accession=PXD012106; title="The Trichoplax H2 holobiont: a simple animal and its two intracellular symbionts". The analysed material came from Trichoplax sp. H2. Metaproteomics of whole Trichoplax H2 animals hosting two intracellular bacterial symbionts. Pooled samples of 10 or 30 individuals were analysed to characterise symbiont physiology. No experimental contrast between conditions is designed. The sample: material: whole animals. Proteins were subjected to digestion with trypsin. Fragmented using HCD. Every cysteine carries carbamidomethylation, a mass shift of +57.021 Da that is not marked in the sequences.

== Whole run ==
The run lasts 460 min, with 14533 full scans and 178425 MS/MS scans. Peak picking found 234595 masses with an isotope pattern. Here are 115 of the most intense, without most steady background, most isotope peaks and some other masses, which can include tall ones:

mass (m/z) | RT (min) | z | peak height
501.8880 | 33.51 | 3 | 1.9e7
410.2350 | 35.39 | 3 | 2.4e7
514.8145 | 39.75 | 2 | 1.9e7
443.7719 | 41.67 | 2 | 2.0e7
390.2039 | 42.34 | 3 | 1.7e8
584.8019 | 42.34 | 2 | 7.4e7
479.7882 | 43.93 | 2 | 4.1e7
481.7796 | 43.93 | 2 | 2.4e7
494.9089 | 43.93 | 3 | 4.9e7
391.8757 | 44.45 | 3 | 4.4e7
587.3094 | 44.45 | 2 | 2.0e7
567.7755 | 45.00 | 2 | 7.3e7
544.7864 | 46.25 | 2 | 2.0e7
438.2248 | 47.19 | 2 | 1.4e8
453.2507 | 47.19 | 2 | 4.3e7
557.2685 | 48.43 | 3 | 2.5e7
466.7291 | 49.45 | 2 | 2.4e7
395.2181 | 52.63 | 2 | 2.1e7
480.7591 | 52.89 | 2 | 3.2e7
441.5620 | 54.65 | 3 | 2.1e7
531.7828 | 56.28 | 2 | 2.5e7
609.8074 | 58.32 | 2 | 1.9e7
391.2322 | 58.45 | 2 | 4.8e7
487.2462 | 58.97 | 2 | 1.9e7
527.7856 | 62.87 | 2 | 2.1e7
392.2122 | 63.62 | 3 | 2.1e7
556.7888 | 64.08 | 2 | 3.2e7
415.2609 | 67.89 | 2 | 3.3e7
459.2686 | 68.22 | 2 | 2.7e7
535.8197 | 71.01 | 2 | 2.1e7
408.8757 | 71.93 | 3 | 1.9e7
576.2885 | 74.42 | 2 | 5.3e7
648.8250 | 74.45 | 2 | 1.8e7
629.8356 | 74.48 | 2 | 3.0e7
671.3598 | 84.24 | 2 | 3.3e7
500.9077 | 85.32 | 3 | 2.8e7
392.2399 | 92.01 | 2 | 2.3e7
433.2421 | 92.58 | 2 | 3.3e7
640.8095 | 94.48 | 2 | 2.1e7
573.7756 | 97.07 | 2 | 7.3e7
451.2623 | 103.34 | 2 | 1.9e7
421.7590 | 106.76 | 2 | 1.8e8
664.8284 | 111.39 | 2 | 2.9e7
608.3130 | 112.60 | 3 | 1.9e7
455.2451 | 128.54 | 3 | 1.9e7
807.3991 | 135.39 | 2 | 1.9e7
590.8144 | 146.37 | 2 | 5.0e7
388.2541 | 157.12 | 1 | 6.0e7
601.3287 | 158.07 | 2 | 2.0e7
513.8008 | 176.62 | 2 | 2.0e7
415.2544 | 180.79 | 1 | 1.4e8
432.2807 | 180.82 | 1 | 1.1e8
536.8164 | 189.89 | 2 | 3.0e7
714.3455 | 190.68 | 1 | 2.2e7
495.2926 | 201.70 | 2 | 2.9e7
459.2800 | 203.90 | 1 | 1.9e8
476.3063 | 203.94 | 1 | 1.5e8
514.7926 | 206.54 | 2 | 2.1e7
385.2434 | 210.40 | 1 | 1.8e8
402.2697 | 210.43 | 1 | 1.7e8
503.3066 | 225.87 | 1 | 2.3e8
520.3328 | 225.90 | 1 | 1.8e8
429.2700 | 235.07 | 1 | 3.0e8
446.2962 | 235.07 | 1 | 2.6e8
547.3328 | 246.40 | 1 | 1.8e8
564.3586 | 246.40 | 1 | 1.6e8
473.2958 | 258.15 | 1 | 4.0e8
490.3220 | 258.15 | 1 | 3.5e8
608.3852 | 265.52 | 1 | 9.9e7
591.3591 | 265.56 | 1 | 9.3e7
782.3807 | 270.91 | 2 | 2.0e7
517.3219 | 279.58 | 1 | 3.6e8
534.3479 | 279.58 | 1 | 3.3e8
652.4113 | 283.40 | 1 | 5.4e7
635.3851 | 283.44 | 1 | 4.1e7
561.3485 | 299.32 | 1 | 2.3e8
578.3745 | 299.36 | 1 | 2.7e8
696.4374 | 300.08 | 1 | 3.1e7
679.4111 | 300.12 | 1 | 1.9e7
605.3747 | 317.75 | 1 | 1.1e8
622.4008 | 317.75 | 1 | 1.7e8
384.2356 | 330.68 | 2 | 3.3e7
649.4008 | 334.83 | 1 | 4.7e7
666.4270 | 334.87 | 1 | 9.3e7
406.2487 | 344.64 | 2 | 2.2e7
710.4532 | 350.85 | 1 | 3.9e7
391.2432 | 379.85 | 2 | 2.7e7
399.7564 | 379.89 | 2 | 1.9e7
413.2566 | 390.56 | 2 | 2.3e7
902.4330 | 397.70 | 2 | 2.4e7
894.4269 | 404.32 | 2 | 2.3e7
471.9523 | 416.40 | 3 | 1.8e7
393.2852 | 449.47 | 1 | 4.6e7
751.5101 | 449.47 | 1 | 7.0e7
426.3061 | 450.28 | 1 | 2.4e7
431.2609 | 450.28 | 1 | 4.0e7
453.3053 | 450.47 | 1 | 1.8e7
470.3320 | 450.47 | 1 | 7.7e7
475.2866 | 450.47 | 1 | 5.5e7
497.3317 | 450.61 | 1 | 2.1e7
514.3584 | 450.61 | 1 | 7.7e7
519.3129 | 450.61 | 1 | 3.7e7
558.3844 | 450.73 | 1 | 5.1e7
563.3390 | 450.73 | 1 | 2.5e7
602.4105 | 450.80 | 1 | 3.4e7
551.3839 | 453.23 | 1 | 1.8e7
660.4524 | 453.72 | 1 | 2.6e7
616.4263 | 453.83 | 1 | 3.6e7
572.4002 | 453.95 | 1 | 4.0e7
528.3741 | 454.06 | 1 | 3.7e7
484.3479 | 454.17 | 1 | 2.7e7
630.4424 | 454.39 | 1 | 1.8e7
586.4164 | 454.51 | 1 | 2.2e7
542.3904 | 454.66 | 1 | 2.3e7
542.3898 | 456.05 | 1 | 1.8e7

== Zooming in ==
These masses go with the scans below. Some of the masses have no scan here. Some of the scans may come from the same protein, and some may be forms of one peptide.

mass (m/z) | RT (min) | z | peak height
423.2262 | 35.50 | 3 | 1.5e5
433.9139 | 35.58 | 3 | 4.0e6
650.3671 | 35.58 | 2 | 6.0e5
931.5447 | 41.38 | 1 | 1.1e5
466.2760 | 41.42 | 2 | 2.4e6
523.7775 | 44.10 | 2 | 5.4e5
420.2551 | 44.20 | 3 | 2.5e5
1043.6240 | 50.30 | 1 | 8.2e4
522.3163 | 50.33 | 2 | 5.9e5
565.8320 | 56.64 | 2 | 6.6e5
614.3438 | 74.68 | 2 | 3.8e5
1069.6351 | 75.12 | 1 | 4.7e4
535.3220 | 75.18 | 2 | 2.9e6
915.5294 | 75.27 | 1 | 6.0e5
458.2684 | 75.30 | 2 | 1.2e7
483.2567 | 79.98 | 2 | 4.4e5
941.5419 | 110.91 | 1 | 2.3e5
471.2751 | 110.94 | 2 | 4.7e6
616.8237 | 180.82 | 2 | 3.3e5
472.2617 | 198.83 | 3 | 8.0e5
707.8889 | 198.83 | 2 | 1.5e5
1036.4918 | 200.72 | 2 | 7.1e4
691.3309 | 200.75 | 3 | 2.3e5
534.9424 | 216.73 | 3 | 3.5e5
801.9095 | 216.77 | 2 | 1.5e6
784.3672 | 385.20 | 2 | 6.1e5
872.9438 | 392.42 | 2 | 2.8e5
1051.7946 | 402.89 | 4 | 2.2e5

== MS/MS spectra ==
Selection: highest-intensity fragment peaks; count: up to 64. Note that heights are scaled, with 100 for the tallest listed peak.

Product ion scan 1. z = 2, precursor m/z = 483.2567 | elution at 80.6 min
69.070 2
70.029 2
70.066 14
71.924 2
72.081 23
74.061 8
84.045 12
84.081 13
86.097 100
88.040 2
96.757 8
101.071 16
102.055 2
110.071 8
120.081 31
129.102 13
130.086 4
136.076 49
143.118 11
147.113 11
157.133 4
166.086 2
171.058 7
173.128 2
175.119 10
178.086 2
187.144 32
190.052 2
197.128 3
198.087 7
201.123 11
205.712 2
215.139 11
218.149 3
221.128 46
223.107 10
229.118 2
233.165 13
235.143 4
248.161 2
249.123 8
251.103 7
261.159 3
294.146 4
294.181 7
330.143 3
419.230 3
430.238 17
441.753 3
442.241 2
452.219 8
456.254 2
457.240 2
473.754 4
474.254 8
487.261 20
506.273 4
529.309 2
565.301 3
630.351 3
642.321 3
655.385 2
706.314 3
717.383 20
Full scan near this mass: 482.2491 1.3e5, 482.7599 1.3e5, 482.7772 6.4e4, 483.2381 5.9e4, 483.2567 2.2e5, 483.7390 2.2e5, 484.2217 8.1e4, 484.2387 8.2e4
Interpreted peaks: 175.119 is y1, 430.238 is y4, 529.309 is y5, 630.351 is y6, 717.383 is y7, 249.123 is b2, 74.061 is a1, 221.128 is a2, 474.254 is precursor-H2O++, 70.066 is Imm-P, 72.081 is Imm-V, 120.081 is Imm-F
Likeliest peptide: TFSTVPSAR (confidence 0.99)
Source protein: Dynein heavy chain, cytosolic (TRIADDRAFT_24890, B3RXD8, Trichoplax adhaerens)

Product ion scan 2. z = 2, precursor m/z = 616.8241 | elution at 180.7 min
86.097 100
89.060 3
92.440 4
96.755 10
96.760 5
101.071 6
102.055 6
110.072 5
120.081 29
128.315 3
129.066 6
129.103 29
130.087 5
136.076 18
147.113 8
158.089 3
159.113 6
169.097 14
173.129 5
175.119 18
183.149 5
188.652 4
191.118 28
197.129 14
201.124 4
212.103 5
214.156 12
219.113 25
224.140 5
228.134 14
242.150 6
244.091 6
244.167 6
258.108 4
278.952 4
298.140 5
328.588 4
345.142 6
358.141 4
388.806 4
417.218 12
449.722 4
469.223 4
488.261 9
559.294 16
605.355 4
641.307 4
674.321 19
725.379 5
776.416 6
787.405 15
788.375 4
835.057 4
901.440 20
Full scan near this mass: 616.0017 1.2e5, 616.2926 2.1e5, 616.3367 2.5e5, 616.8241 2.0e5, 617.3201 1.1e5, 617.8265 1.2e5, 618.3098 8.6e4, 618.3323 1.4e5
Interpreted peaks: 175.119 is y1, 417.218 is y5, 488.261 is y6, 559.294 is y7, 674.321 is y8, 787.405 is y9, 901.440 is y10, 219.113 is b2, 158.089 is y1-NH3, 191.118 is a2, 101.071 is int AG-CO, 129.066 is int AG, 228.134 is int IN, 258.108 is int DAA, 86.097 is Imm-L/I, 120.081 is Imm-F
Likeliest peptide: AFINLDAAGAGGR (confidence 0.99)
Source protein: Uncharacterized protein (TRIADDRAFT_28009, B3S2G0, Trichoplax adhaerens)

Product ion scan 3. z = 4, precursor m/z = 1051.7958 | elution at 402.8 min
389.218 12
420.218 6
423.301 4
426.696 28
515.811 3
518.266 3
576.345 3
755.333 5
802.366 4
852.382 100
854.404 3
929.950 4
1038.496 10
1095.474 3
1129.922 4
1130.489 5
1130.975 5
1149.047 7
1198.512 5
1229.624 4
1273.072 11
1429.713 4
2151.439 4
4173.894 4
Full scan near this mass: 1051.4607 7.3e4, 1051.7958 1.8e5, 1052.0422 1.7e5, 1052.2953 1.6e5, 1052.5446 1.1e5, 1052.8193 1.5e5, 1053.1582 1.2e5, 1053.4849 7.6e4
Interpreted peaks: 420.218 is y4, 755.333 is y7, 852.382 is y8, 426.696 is y8++, 1038.496 is y10, 1198.512 is y11, 389.218 is b3, 518.266 is b4
Likeliest peptide: FLQEADLELNLGEIVDKEIKPSTPVLLCSVPGYDASSR at M+1 (confidence 0.60)
Source protein: Dynein heavy chain, cytosolic (TRIADDRAFT_24890, B3RXD8, Trichoplax adhaerens), if the peptide is right

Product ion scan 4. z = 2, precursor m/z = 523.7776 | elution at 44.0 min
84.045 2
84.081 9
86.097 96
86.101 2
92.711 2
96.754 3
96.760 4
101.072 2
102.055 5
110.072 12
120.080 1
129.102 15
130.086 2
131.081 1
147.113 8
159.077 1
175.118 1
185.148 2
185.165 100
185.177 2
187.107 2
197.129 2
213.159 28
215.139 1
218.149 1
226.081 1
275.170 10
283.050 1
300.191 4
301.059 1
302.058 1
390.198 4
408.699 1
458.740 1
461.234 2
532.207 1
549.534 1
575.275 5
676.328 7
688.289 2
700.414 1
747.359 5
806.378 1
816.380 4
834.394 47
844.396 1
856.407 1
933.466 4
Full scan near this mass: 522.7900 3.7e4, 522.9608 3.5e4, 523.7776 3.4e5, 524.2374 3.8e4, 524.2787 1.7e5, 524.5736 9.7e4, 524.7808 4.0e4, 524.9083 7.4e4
Interpreted peaks: 147.113 is y1, 218.149 is y2, 275.170 is y3, 390.198 is y4, 461.234 is y5, 575.275 is y6, 676.328 is y7, 747.359 is y8, 834.394 is y9, 933.466 is y10, 213.159 is b2, 300.191 is b3, 129.102 is y1-H2O, 130.086 is y1-NH3, 816.380 is y9-H2O, 408.699 is y9-H2O++, 185.165 is a2, 131.081 is int SA-CO, 159.077 is int SA, 187.107 is int VS, 84.081 is Imm-K-NH3, 86.097 is Imm-L/I
Likeliest peptide: IVSATNADGAK (confidence 0.99)
Source protein: Dynein heavy chain, cytosolic (TRIADDRAFT_24890, B3RXD8, Trichoplax adhaerens)

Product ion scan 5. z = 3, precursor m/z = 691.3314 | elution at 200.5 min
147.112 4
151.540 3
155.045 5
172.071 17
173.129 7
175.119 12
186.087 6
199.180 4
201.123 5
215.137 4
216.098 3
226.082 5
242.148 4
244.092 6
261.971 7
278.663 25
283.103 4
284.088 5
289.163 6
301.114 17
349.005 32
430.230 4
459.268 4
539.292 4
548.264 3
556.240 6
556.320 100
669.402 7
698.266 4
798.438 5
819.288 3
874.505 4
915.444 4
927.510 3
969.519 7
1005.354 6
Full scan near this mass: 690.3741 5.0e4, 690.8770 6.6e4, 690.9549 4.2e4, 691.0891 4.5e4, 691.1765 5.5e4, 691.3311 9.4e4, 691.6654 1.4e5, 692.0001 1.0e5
Interpreted peaks: 175.119 is y1, 289.163 is y2, 459.268 is y4, 556.320 is y5, 278.663 is y5++, 669.402 is y6, 798.438 is y7, 969.519 is y9, 172.071 is b2, 301.114 is b3, 539.292 is y5-NH3, 155.045 is b2-NH3, 283.103 is b3-H2O, 284.088 is b3-NH3, 186.087 is int GQ, 216.098 is int NE-CO, 226.082 is int NE-H2O, 244.092 is int NE
Likeliest peptide: GNEFGQVDQQGNELPGLNR (confidence 0.99)
Source protein: Dynein heavy chain, cytosolic (TRIADDRAFT_24890, B3RXD8, Trichoplax adhaerens)

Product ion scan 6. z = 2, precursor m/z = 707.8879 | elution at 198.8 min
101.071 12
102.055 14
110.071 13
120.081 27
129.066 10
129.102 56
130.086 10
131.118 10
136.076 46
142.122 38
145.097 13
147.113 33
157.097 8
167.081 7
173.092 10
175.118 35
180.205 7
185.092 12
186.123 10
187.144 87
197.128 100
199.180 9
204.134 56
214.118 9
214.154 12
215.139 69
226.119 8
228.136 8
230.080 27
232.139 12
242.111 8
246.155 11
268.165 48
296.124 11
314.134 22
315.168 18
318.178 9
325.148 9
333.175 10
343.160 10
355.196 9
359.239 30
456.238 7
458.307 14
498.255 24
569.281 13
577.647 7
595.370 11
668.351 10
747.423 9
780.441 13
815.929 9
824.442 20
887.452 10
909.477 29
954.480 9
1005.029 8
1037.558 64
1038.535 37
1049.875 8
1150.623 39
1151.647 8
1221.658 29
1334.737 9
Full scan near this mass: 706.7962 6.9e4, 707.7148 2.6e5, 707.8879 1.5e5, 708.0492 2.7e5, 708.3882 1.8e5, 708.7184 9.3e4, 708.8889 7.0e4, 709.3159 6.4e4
Interpreted peaks: 147.113 is y1, 204.134 is y2, 333.175 is y3, 747.423 is y7, 318.178 is b3, 569.281 is b5, 668.351 is b6, 129.102 is y1-H2O, 130.086 is y1-NH3, 186.123 is y2-H2O, 315.168 is y3-H2O, 102.055 is Imm-E, 110.071 is Imm-H, 120.081 is Imm-F
Likeliest peptide: FGLNHVTSLIEGK (confidence 0.99)
Source protein: 60S ribosomal protein L7a (TRIADDRAFT_37190, B3RP05, Trichoplax adhaerens)
Probably mixed in: ITASTPSELAIQENAHVLAR (3+, m/z 707.71): 175.118 is y1, 215.139 is b2, 246.155 is y2, 359.239 is y3, 458.307 is y4, 595.370 is y5, 780.441 is y7, 1150.623 is y10

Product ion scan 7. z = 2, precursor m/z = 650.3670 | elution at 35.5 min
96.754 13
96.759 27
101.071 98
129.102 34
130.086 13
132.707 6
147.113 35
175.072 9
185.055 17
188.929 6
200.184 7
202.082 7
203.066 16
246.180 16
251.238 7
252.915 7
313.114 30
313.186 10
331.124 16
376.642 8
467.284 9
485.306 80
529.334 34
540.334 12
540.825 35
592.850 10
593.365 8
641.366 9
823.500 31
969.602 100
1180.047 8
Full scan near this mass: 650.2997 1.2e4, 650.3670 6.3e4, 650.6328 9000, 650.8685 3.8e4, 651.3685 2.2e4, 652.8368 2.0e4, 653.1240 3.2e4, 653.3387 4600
Interpreted peaks: 147.113 is y1, 246.180 is y2, 529.334 is y5, 969.602 is y9, 485.306 is y9++, 592.850 is y11++, 203.066 is b2, 331.124 is b3, 129.102 is y1-H2O, 130.086 is y1-NH3, 540.334 is y10-H2O++, 540.825 is y10-NH3++, 185.055 is b2-H2O, 313.114 is b3-H2O, 175.072 is a2, 641.366 is precursor-H2O++, 313.186 is int PSK, 101.071 is Imm-Q
Likeliest peptide: DSQPSKKPSVVK (confidence 0.99)
Source protein: 60S ribosomal protein L7a (TRIADDRAFT_37190, B3RP05, Trichoplax adhaerens)

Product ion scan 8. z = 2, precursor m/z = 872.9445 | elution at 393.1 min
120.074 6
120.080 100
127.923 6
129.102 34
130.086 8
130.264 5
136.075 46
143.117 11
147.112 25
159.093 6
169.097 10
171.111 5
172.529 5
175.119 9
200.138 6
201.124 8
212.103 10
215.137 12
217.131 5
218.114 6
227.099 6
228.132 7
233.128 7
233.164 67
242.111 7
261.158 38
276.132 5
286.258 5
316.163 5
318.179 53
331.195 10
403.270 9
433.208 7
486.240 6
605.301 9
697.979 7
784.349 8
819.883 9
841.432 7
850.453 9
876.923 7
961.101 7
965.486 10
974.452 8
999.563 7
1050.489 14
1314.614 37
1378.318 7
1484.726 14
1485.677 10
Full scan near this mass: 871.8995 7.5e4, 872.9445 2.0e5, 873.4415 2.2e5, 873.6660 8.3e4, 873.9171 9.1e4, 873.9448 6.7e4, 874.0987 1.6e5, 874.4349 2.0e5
Interpreted peaks: 147.112 is y1, 850.453 is y7, 965.486 is y8, 1314.614 is y11, 1484.726 is y13, 261.158 is b2, 318.179 is b3, 129.102 is y1-H2O, 130.086 is y1-NH3, 233.164 is a2, 143.117 is int GI-CO, 171.111 is int GI, 276.132 is int FQ, 433.208 is int FGID, 120.080 is Imm-F
Likeliest peptide: IFGIDSFDSEFQLVK (confidence 0.90)
Source protein: Dynein heavy chain, cytosolic (TRIADDRAFT_24890, B3RXD8, Trichoplax adhaerens)

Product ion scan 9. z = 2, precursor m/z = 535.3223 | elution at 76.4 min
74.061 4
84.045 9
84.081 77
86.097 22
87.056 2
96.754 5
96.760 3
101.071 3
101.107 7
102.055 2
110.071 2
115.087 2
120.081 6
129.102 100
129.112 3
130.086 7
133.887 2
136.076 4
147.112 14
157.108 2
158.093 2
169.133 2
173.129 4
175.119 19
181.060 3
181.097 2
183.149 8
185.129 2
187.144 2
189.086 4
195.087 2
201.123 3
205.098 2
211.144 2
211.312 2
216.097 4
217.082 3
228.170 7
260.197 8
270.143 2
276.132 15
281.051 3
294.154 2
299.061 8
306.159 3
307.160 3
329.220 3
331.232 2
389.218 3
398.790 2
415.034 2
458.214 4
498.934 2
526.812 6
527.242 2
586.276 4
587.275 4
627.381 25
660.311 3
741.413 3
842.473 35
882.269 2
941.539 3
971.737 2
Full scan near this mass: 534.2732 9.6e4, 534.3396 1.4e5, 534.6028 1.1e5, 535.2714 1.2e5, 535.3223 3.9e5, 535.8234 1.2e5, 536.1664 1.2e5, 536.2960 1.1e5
Interpreted peaks: 175.119 is y1, 627.381 is y5, 842.473 is y7, 941.539 is y8, 228.170 is b2, 329.220 is b3, 157.108 is y1-H2O, 158.093 is y1-NH3, 211.144 is b2-NH3, 101.107 is a1, 526.812 is precursor-NH3++, 74.061 is Imm-T, 84.045 is Imm-E-H2O, 84.081 is Imm-K-NH3, 86.097 is Imm-L/I, 87.056 is Imm-N, 102.055 is Imm-E, 129.112 is Imm-R
Likeliest peptide: KVTNPLIER (confidence 0.98)
Source protein: 60S ribosomal protein L7a (TRIADDRAFT_37190, B3RP05, Trichoplax adhaerens)

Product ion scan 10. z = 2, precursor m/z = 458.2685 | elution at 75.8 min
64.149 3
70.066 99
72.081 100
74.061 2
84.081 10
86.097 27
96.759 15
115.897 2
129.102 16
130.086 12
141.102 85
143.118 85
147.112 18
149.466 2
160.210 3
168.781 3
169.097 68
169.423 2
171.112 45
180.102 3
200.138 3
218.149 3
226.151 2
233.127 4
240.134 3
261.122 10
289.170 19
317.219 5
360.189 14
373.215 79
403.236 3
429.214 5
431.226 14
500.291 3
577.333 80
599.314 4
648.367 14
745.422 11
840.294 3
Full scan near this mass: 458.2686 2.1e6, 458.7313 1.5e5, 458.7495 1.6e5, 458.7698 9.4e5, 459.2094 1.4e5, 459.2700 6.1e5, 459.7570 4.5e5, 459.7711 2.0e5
Interpreted peaks: 147.112 is y1, 218.149 is y2, 317.219 is y3, 577.333 is y5, 289.170 is y5++, 648.367 is y6, 745.422 is y7, 373.215 is y7++, 171.112 is b2, 599.314 is b6, 129.102 is y1-H2O, 130.086 is y1-NH3, 200.138 is y2-H2O, 143.118 is a2, 141.102 is int AP-CO, 169.097 is int AP, 233.127 is int PY-CO, 240.134 is int APA, 261.122 is int PY, 360.189 is int PYV, 429.214 is int PAPY, 431.226 is int APYV, 70.066 is Imm-P, 72.081 is Imm-V, 84.081 is Imm-K-NH3
Likeliest peptide: VAPAPYVAK (confidence 0.99)
Source protein: 60S ribosomal protein L7a (TRIADDRAFT_37190, B3RP05, Trichoplax adhaerens)

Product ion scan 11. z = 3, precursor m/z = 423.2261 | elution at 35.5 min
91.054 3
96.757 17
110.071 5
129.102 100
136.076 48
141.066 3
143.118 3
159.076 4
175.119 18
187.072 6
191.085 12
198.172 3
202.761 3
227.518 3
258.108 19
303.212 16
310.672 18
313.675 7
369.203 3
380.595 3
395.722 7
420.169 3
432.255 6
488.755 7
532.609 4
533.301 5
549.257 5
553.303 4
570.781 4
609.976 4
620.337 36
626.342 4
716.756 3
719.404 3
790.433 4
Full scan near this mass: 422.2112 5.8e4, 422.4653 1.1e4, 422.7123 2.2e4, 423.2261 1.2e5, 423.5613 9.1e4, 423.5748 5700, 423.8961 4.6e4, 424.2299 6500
Interpreted peaks: 175.119 is y1, 303.212 is y2, 432.255 is y3, 533.301 is y4, 620.337 is y5, 310.672 is y5++, 719.404 is y6, 790.433 is y7, 395.722 is y7++, 488.755 is y9++, 549.257 is b5, 159.076 is int AD-CO, 187.072 is int AD, 258.108 is int ADA, 136.076 is Imm-Y
Likeliest peptide: YKADAVSTEKR (confidence 0.98)
Source protein: Nucleoporin Nup133/Nup155-like N-terminal domain-containing protein (TRIADDRAFT_29198, B3S4Y7, Trichoplax adhaerens)

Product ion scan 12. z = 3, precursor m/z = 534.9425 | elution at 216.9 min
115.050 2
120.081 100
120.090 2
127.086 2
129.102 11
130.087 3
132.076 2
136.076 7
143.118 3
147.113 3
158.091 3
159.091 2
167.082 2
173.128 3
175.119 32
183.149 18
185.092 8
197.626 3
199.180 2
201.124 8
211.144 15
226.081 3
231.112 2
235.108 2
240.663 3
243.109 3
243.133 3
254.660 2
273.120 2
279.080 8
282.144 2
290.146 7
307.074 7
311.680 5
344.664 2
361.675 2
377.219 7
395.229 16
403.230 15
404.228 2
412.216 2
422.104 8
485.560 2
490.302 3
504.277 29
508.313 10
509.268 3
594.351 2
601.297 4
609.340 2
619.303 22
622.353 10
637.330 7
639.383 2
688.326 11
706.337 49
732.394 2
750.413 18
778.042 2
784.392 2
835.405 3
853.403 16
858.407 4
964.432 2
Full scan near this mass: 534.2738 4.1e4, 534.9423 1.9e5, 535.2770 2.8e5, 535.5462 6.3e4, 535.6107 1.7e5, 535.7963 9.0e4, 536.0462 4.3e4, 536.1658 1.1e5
Interpreted peaks: 175.119 is y1, 290.146 is y2, 403.230 is y3, 504.277 is y4, 619.303 is y5, 706.337 is y6, 853.403 is y7, 211.144 is b2, 395.229 is b4, 508.313 is b5, 622.353 is b6, 750.413 is b7, 158.091 is y1-NH3, 273.120 is y2-NH3, 601.297 is y5-H2O, 688.326 is y6-H2O, 344.664 is y6-H2O++, 964.432 is y8-NH3, 377.219 is b4-H2O, 490.302 is b5-H2O, 183.149 is a2, 167.082 is int PS-H2O, 173.128 is int SI-CO, 185.092 is int PS, 201.124 is int SI, 235.108 is int FS, 243.109 is int NQ, 282.144 is int PPS, 412.216 is int PSIN, 509.268 is int PPSIN, 637.330 is int PPSINQ, 120.081 is Imm-F
Likeliest peptide: IPPSINQFSDTLDR (confidence 0.99)
Source protein: 60S ribosomal protein L7a (TRIADDRAFT_37190, B3RP05, Trichoplax adhaerens)

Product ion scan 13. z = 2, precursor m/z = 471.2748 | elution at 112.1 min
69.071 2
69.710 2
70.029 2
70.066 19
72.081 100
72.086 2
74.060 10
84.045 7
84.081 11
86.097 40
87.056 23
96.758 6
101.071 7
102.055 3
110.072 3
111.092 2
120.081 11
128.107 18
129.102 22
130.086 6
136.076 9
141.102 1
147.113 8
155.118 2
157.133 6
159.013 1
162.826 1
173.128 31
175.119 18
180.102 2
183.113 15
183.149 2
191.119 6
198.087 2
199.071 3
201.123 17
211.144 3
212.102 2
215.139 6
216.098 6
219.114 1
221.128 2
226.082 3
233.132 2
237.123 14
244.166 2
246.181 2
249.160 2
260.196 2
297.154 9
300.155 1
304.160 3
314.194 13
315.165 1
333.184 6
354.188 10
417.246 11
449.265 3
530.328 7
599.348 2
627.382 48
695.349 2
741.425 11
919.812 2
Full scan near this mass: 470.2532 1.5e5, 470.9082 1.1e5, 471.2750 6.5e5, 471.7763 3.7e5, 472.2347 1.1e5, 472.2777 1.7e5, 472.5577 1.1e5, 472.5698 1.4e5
Against scan 9, the neutral mass is about 128.10 Da lighter. The peaks in common include scan 9's y1 and y5. Shifted by that mass: scan 9's b3 to 201.123 (b2 here).
Interpreted peaks: 175.119 is y1, 304.160 is y2, 417.246 is y3, 530.328 is y4, 627.382 is y5, 314.194 is y5++, 741.425 is y6, 201.123 is b2, 315.165 is b3, 183.113 is b2-H2O, 297.154 is b3-H2O, 173.128 is a2, 183.149 is int PL-CO, 198.087 is int TN-H2O, 211.144 is int PL, 212.102 is int NP, 216.098 is int TN, 70.066 is Imm-P, 72.081 is Imm-V, 74.060 is Imm-T, 84.045 is Imm-E-H2O, 86.097 is Imm-L/I, 87.056 is Imm-N, 102.055 is Imm-E
Likeliest peptide: VTNPLIER (confidence 0.99)
Source protein: 60S ribosomal protein L7a (TRIADDRAFT_37190, B3RP05, Trichoplax adhaerens)

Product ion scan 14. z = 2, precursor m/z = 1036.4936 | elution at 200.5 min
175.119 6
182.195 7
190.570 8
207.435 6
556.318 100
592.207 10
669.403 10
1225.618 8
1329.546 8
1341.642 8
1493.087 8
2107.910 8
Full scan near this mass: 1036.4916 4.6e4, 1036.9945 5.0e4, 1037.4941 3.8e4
The same neutral mass as scan 5, at another charge and at about the same time. The peaks in common include that scan's y1, y5 and y6.
Interpreted peaks: 175.119 is y1, 556.318 is y5, 669.403 is y6, 1225.618 is y11
Likeliest peptide: GNEFGQVDQQGNELPGLNR (confidence 0.60)
Source protein: Dynein heavy chain, cytosolic (TRIADDRAFT_24890, B3RXD8, Trichoplax adhaerens), if the peptide is right

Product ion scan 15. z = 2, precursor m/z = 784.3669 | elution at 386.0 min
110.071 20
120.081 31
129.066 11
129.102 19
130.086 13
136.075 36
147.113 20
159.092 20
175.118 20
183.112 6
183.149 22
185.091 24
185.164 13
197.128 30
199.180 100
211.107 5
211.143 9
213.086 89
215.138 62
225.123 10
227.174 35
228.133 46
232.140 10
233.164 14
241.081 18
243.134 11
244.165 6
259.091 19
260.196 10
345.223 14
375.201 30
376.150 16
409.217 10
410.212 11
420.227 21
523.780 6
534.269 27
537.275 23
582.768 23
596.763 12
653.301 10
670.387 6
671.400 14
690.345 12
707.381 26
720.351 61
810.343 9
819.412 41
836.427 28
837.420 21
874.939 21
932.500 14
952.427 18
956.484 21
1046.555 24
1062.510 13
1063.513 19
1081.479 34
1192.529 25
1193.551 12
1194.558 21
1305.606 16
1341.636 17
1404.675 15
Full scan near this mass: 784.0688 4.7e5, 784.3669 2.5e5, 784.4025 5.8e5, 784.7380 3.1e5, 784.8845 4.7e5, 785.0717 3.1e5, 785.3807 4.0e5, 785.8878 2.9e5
Interpreted peaks: no ion series assigned
Likeliest peptide: unassigned
Several fragments fit a peptide of similar m/z: LNFLEDFETDIGR (2+, m/z 784.88): 175.118 is y1, 228.133 is b2, 232.140 is y2, 345.223 is y3, 375.201 is b3, 690.345 is y6, 1081.479 is y9, 1194.558 is y10, 1341.636 is y11

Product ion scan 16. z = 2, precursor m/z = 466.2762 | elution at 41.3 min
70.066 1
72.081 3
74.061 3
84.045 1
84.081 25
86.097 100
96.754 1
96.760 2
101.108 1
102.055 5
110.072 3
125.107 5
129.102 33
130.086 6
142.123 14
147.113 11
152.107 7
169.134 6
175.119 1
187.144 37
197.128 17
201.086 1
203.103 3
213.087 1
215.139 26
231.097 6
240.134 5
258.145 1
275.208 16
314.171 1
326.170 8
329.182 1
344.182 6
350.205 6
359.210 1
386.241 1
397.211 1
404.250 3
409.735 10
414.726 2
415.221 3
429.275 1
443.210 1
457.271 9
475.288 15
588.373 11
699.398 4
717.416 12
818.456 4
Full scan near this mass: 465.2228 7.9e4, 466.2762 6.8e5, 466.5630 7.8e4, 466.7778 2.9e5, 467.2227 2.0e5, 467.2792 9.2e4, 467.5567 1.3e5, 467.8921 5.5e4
Interpreted peaks: 147.113 is y1, 275.208 is y2, 404.250 is y3, 475.288 is y4, 588.373 is y5, 717.416 is y6, 359.210 is y6++, 818.456 is y7, 409.735 is y7++, 215.139 is b2, 344.182 is b3, 129.102 is y1-H2O, 130.086 is y1-NH3, 386.241 is y3-H2O, 699.398 is y6-H2O, 350.205 is y6-H2O++, 197.128 is b2-H2O, 326.170 is b3-H2O, 187.144 is a2, 201.086 is int AE, 203.103 is int TE-CO, 213.087 is int TE-H2O, 231.097 is int TE, 240.134 is int EK-H2O, 258.145 is int EK, 314.171 is int EIA, 329.182 is int AEK, 415.221 is int TEIA, 443.210 is int EIAE, 74.061 is Imm-T, 84.045 is Imm-E-H2O, 84.081 is Imm-K-NH3, 86.097 is Imm-L/I, 101.108 is Imm-K, 102.055 is Imm-E
Likeliest peptide: LTEIAEKK (confidence 0.99)
Source protein: 60S ribosomal protein L7a (TRIADDRAFT_37190, B3RP05, Trichoplax adhaerens)

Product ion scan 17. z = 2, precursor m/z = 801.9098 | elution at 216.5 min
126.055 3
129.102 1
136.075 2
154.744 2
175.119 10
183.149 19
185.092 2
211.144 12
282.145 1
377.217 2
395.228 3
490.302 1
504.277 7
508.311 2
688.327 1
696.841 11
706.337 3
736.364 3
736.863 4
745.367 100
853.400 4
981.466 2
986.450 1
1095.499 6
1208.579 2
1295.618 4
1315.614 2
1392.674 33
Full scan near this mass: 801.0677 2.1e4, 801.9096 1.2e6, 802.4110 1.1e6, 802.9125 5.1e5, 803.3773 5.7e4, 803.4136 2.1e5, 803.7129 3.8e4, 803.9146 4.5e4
The same neutral mass as scan 12, in a different charge state and at about the same time. The peaks in common include scan 12's b2, b4, b5, y1, y4, y6 and y7.
Interpreted peaks: 175.119 is y1, 504.277 is y4, 706.337 is y6, 853.400 is y7, 981.466 is y8, 1095.499 is y9, 1208.579 is y10, 1295.618 is y11, 1392.674 is y12, 696.841 is y12++, 745.367 is y13++, 211.144 is b2, 395.228 is b4, 508.311 is b5, 688.327 is y6-H2O, 736.364 is y13-H2O++, 377.217 is b4-H2O, 490.302 is b5-H2O, 183.149 is a2, 185.092 is int PS, 282.145 is int PPS, 736.863 is y13-H2O++ isotope
Likeliest peptide: IPPSINQFSDTLDR (confidence 0.99)
Source protein: 60S ribosomal protein L7a (TRIADDRAFT_37190, B3RP05, Trichoplax adhaerens)

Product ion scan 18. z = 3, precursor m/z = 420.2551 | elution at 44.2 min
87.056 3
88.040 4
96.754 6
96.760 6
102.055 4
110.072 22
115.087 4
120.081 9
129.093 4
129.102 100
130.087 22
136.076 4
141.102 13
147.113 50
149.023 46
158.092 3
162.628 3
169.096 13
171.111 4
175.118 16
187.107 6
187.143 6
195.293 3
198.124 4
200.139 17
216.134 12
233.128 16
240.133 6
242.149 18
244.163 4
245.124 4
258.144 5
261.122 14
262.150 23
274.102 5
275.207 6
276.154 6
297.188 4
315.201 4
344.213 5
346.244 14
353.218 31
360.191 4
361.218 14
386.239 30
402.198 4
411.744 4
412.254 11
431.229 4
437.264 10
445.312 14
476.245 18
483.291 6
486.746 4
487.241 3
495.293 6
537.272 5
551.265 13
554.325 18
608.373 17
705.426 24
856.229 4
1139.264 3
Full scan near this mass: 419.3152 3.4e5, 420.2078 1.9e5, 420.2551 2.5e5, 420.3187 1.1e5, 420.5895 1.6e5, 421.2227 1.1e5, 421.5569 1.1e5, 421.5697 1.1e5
Interpreted peaks: 147.113 is y1, 275.207 is y2, 346.244 is y3, 445.312 is y4, 608.373 is y5, 705.426 is y6, 353.218 is y6++, 437.264 is y8++, 216.134 is b2, 315.201 is b3, 386.239 is b4, 483.291 is b5, 242.149 is b5++, 554.325 is b6, 129.102 is y1-H2O, 130.087 is y1-NH3, 198.124 is b2-H2O, 297.188 is b3-H2O, 240.133 is int APA, 360.191 is int PYV, 431.229 is int APYV, 136.076 is Imm-Y
Likeliest peptide: SKVAPAPYVAKK (confidence 0.99)
Source protein: 60S ribosomal protein L7a (TRIADDRAFT_37190, B3RP05, Trichoplax adhaerens)

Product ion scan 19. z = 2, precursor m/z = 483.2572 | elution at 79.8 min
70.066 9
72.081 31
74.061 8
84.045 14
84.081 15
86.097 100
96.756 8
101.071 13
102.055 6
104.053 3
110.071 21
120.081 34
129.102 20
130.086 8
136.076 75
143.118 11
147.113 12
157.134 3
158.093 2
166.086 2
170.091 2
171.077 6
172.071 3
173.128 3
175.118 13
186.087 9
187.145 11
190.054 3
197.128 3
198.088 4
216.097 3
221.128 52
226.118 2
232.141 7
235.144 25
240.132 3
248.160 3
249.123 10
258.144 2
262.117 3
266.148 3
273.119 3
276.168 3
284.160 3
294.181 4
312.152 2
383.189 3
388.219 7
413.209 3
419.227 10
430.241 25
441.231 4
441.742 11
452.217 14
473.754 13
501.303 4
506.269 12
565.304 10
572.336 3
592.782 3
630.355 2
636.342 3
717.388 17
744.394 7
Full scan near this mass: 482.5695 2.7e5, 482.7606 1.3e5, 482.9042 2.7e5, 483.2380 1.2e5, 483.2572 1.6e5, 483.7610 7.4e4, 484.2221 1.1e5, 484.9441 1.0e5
The same precursor as scan 1. Shared peaks include scan 1's b2, y1, y4, y6 and y7.
Interpreted peaks: 175.118 is y1, 430.241 is y4, 630.355 is y6, 717.388 is y7, 249.123 is b2, 158.093 is y1-NH3, 413.209 is y4-NH3, 74.061 is a1, 221.128 is a2, 266.148 is int VPS-H2O, 284.160 is int VPS, 70.066 is Imm-P, 72.081 is Imm-V, 120.081 is Imm-F
Likeliest peptide: TFSTVPSAR (confidence 0.95)
Source protein: Dynein heavy chain, cytosolic (TRIADDRAFT_24890, B3RXD8, Trichoplax adhaerens)

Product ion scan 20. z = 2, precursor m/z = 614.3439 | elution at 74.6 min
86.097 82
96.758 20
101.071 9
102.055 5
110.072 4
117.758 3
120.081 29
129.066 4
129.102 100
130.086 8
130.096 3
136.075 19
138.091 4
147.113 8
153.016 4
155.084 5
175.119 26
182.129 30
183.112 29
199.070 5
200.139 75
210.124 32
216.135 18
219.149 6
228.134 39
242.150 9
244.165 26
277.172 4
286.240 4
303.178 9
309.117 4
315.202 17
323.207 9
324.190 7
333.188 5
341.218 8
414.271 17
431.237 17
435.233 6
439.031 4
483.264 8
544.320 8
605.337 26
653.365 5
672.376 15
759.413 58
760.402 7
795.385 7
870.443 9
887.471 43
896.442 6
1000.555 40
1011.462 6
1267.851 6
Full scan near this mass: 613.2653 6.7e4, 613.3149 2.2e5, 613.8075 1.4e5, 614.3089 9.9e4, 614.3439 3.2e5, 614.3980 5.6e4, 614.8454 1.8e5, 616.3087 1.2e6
Interpreted peaks: 175.119 is y1, 303.178 is y2, 431.237 is y3, 544.320 is y4, 672.376 is y5, 759.413 is y6, 887.471 is y7, 1000.555 is y8, 228.134 is b2, 341.218 is b3, 870.443 is y7-NH3, 435.233 is y7-H2O++, 210.124 is b2-H2O, 323.207 is b3-H2O, 324.190 is b3-NH3, 101.071 is a1, 200.139 is a2, 605.337 is precursor-H2O++, 242.150 is int IQ, 86.097 is Imm-L/I
Likeliest peptide: QVIQSQLQQR (confidence 0.99)
Source protein: Nucleoporin Nup133/Nup155-like N-terminal domain-containing protein (TRIADDRAFT_29198, B3S4Y7, Trichoplax adhaerens)

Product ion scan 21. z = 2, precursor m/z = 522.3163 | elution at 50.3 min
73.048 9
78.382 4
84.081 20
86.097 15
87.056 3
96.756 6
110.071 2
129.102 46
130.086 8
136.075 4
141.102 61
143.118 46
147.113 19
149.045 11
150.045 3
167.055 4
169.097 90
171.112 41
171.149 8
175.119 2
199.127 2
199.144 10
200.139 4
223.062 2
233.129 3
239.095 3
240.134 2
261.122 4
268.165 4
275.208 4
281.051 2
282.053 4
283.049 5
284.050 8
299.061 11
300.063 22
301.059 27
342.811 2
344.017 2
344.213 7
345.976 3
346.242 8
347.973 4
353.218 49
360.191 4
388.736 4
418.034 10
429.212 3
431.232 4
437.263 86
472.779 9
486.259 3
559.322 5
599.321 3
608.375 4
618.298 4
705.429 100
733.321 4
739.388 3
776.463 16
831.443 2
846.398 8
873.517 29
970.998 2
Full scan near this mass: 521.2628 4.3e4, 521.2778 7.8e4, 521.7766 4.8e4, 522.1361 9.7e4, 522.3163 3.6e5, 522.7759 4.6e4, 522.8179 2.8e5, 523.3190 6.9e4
Relative to scan 10, this peptide measures about 128.10 Da heavier. The peaks in common include that scan's b2, b6 and y1. Shifted by that mass, divided by the ion's charge: scan 10's y2 to 346.242 (y3 here), y5 to 705.429 (y6 here), y5++ to 353.218 (y6++ here), y6 to 776.463 (y7 here), y7 to 873.517 (y8 here).
Interpreted peaks: 147.113 is y1, 275.208 is y2, 346.242 is y3, 608.375 is y5, 705.429 is y6, 353.218 is y6++, 776.463 is y7, 388.736 is y7++, 873.517 is y8, 437.263 is y8++, 472.779 is y9++, 171.112 is b2, 268.165 is b3, 599.321 is b6, 129.102 is y1-H2O, 130.086 is y1-NH3, 143.118 is a2, 141.102 is int AP-CO, 169.097 is int AP, 200.139 is int AK, 233.129 is int PY-CO, 240.134 is int APA, 261.122 is int PY, 360.191 is int PYV, 429.212 is int PAPY, 431.232 is int APYV, 559.322 is int PYVAK, 84.081 is Imm-K-NH3, 136.075 is Imm-Y
Likeliest peptide: VAPAPYVAKK (confidence 0.99)
Source protein: 60S ribosomal protein L7a (TRIADDRAFT_37190, B3RP05, Trichoplax adhaerens)

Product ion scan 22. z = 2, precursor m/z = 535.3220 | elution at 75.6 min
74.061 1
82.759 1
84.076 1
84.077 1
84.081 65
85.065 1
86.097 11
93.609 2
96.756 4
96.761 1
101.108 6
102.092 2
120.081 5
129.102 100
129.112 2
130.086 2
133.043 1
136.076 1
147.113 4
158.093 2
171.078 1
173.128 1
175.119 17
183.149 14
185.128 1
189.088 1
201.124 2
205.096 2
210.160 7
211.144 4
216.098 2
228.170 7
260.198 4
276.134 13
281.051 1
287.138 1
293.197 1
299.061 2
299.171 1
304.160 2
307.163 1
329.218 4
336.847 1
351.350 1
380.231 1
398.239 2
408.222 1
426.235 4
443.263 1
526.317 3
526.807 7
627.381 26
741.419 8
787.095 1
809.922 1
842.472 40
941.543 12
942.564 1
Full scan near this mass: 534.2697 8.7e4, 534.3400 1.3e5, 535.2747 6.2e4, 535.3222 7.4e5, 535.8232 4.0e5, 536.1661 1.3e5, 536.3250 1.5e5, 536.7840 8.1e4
The same precursor as scan 9. The peaks in common include scan 9's b2, b3, y1, y5, y7 and y8.
Interpreted peaks: 175.119 is y1, 304.160 is y2, 627.381 is y5, 741.419 is y6, 842.472 is y7, 941.543 is y8, 228.170 is b2, 329.218 is b3, 443.263 is b4, 158.093 is y1-NH3, 287.138 is y2-NH3, 210.160 is b2-H2O, 211.144 is b2-NH3, 426.235 is b4-NH3, 101.108 is a1, 526.317 is precursor-H2O++, 526.807 is precursor-NH3++, 74.061 is Imm-T, 84.081 is Imm-K-NH3, 86.097 is Imm-L/I, 129.112 is Imm-R
Likeliest peptide: KVTNPLIER (confidence 0.99)
Source protein: 60S ribosomal protein L7a (TRIADDRAFT_37190, B3RP05, Trichoplax adhaerens)

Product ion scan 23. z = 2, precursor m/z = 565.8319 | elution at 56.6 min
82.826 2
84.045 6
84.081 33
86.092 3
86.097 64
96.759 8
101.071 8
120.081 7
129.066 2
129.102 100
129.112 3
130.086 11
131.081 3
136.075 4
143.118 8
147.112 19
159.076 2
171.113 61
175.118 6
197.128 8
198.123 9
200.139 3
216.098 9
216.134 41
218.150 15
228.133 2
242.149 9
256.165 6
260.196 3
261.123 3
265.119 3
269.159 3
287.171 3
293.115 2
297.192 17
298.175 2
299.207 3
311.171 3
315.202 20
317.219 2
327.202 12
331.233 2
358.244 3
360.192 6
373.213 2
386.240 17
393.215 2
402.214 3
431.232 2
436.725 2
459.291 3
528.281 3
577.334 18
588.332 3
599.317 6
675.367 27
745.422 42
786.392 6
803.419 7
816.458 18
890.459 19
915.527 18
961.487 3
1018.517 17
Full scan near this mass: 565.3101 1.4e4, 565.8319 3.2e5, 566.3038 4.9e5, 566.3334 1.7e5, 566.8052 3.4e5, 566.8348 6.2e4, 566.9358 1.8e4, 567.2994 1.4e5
Relative to scan 18, this peptide measures about 128.09 Da lighter. Shared peaks include scan 18's b2, b3, b4, b5++ and y1. Shifted by that mass, divided by the ion's charge: scan 18's y3 to 218.150 (y2 here), y4 to 317.219 (y3 here), y6 to 577.334 (y5 here), y8++ to 373.213 (y7++ here).
Interpreted peaks: 147.112 is y1, 218.150 is y2, 317.219 is y3, 577.334 is y5, 745.422 is y7, 373.213 is y7++, 816.458 is y8, 915.527 is y9, 216.134 is b2, 315.202 is b3, 386.240 is b4, 242.149 is b5++, 129.102 is y1-H2O, 130.086 is y1-NH3, 200.139 is y2-H2O, 299.207 is y3-H2O, 198.123 is b2-H2O, 297.192 is b3-H2O, 298.175 is b3-NH3, 358.244 is a4, 360.192 is int PYV, 528.281 is int PAPYV, 599.317 is int PAPYVA, 84.081 is Imm-K-NH3, 136.075 is Imm-Y
Likeliest peptide: SKVAPAPYVAK (confidence 0.99)
Source protein: 60S ribosomal protein L7a (TRIADDRAFT_37190, B3RP05, Trichoplax adhaerens)
Probably mixed in: LGASQSEQIAK (2+, m/z 566.30): 171.113 is b2, 331.233 is y3, 459.291 is y4, 588.332 is y5, 675.367 is y6, 803.419 is y7, 890.459 is y8, 961.487 is y9, 1018.517 is y10

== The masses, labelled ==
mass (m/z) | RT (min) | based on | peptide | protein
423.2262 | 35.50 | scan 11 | YKADAVSTEKR | Nucleoporin Nup133/Nup155-like N-terminal domain-containing protein (B3S4Y7)
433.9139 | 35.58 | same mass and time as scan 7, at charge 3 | DSQPSKKPSVVK | 60S ribosomal protein L7a (B3RP05)
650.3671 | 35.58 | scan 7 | DSQPSKKPSVVK | 60S ribosomal protein L7a (B3RP05)
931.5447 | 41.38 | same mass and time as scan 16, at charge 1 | LTEIAEKK | 60S ribosomal protein L7a (B3RP05)
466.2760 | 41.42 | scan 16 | LTEIAEKK | 60S ribosomal protein L7a (B3RP05)
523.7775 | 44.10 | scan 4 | IVSATNADGAK | Dynein heavy chain, cytosolic (B3RXD8)
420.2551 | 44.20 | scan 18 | SKVAPAPYVAKK | 60S ribosomal protein L7a (B3RP05)
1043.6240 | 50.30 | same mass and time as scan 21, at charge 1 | VAPAPYVAKK | 60S ribosomal protein L7a (B3RP05)
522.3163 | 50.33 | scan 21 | VAPAPYVAKK | 60S ribosomal protein L7a (B3RP05)
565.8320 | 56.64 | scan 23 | SKVAPAPYVAK | 60S ribosomal protein L7a (B3RP05)
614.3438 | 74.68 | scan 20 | QVIQSQLQQR | Nucleoporin Nup133/Nup155-like N-terminal domain-containing protein (B3S4Y7)
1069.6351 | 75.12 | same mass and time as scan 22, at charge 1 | KVTNPLIER | 60S ribosomal protein L7a (B3RP05)
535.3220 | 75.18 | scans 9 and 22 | KVTNPLIER | 60S ribosomal protein L7a (B3RP05)
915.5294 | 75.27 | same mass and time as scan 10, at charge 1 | VAPAPYVAK | 60S ribosomal protein L7a (B3RP05)
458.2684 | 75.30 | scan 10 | VAPAPYVAK | 60S ribosomal protein L7a (B3RP05)
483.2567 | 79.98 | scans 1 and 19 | TFSTVPSAR | Dynein heavy chain, cytosolic (B3RXD8)
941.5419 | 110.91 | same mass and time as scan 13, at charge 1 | VTNPLIER | 60S ribosomal protein L7a (B3RP05)
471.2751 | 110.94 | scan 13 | VTNPLIER | 60S ribosomal protein L7a (B3RP05)
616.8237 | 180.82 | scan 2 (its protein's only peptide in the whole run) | AFINLDAAGAGGR | Uncharacterized protein (B3S2G0) (rests on one peptide)
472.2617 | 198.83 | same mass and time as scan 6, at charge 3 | FGLNHVTSLIEGK | 60S ribosomal protein L7a (B3RP05)
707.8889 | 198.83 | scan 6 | FGLNHVTSLIEGK | 60S ribosomal protein L7a (B3RP05)
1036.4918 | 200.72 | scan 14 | GNEFGQVDQQGNELPGLNR (uncertain) | Dynein heavy chain, cytosolic (B3RXD8), if the peptide is right
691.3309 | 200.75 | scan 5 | GNEFGQVDQQGNELPGLNR | Dynein heavy chain, cytosolic (B3RXD8)
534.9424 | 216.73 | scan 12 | IPPSINQFSDTLDR | 60S ribosomal protein L7a (B3RP05)
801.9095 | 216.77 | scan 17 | IPPSINQFSDTLDR | 60S ribosomal protein L7a (B3RP05)
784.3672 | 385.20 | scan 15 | unknown | -
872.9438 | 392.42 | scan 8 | IFGIDSFDSEFQLVK | Dynein heavy chain, cytosolic (B3RXD8)
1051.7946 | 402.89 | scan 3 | FLQEADLELNLGEIVDKEIKPSTPVLLCSVPGYDASSR at M+1 (uncertain) | Dynein heavy chain, cytosolic (B3RXD8), if the peptide is right

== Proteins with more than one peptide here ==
- Scans 1, 4, 5, 8 and 19: 4 peptides of Dynein heavy chain, cytosolic (TRIADDRAFT_24890, B3RXD8, Trichoplax adhaerens). These scans cover residues 3912-3930, 4164-4172, 4276-4290 and 4494-4504 of its 4654 residues. Scans 3 and 14 may belong here too.
- Scans 6, 7, 9, 10, 12, 13, 16, 17, 18, 21, 22 and 23: 10 peptides of 60S ribosomal protein L7a (TRIADDRAFT_37190, B3RP05, Trichoplax adhaerens). These scans cover residues 9-20, 25-33, 75-88, 113-120 and 125-149 of its 265 residues.
- Scans 11 and 20: 2 peptides of Nucleoporin Nup133/Nup155-like N-terminal domain-containing protein (TRIADDRAFT_29198, B3S4Y7, Trichoplax adhaerens). These scans cover residues 729-749 of its 1366 residues.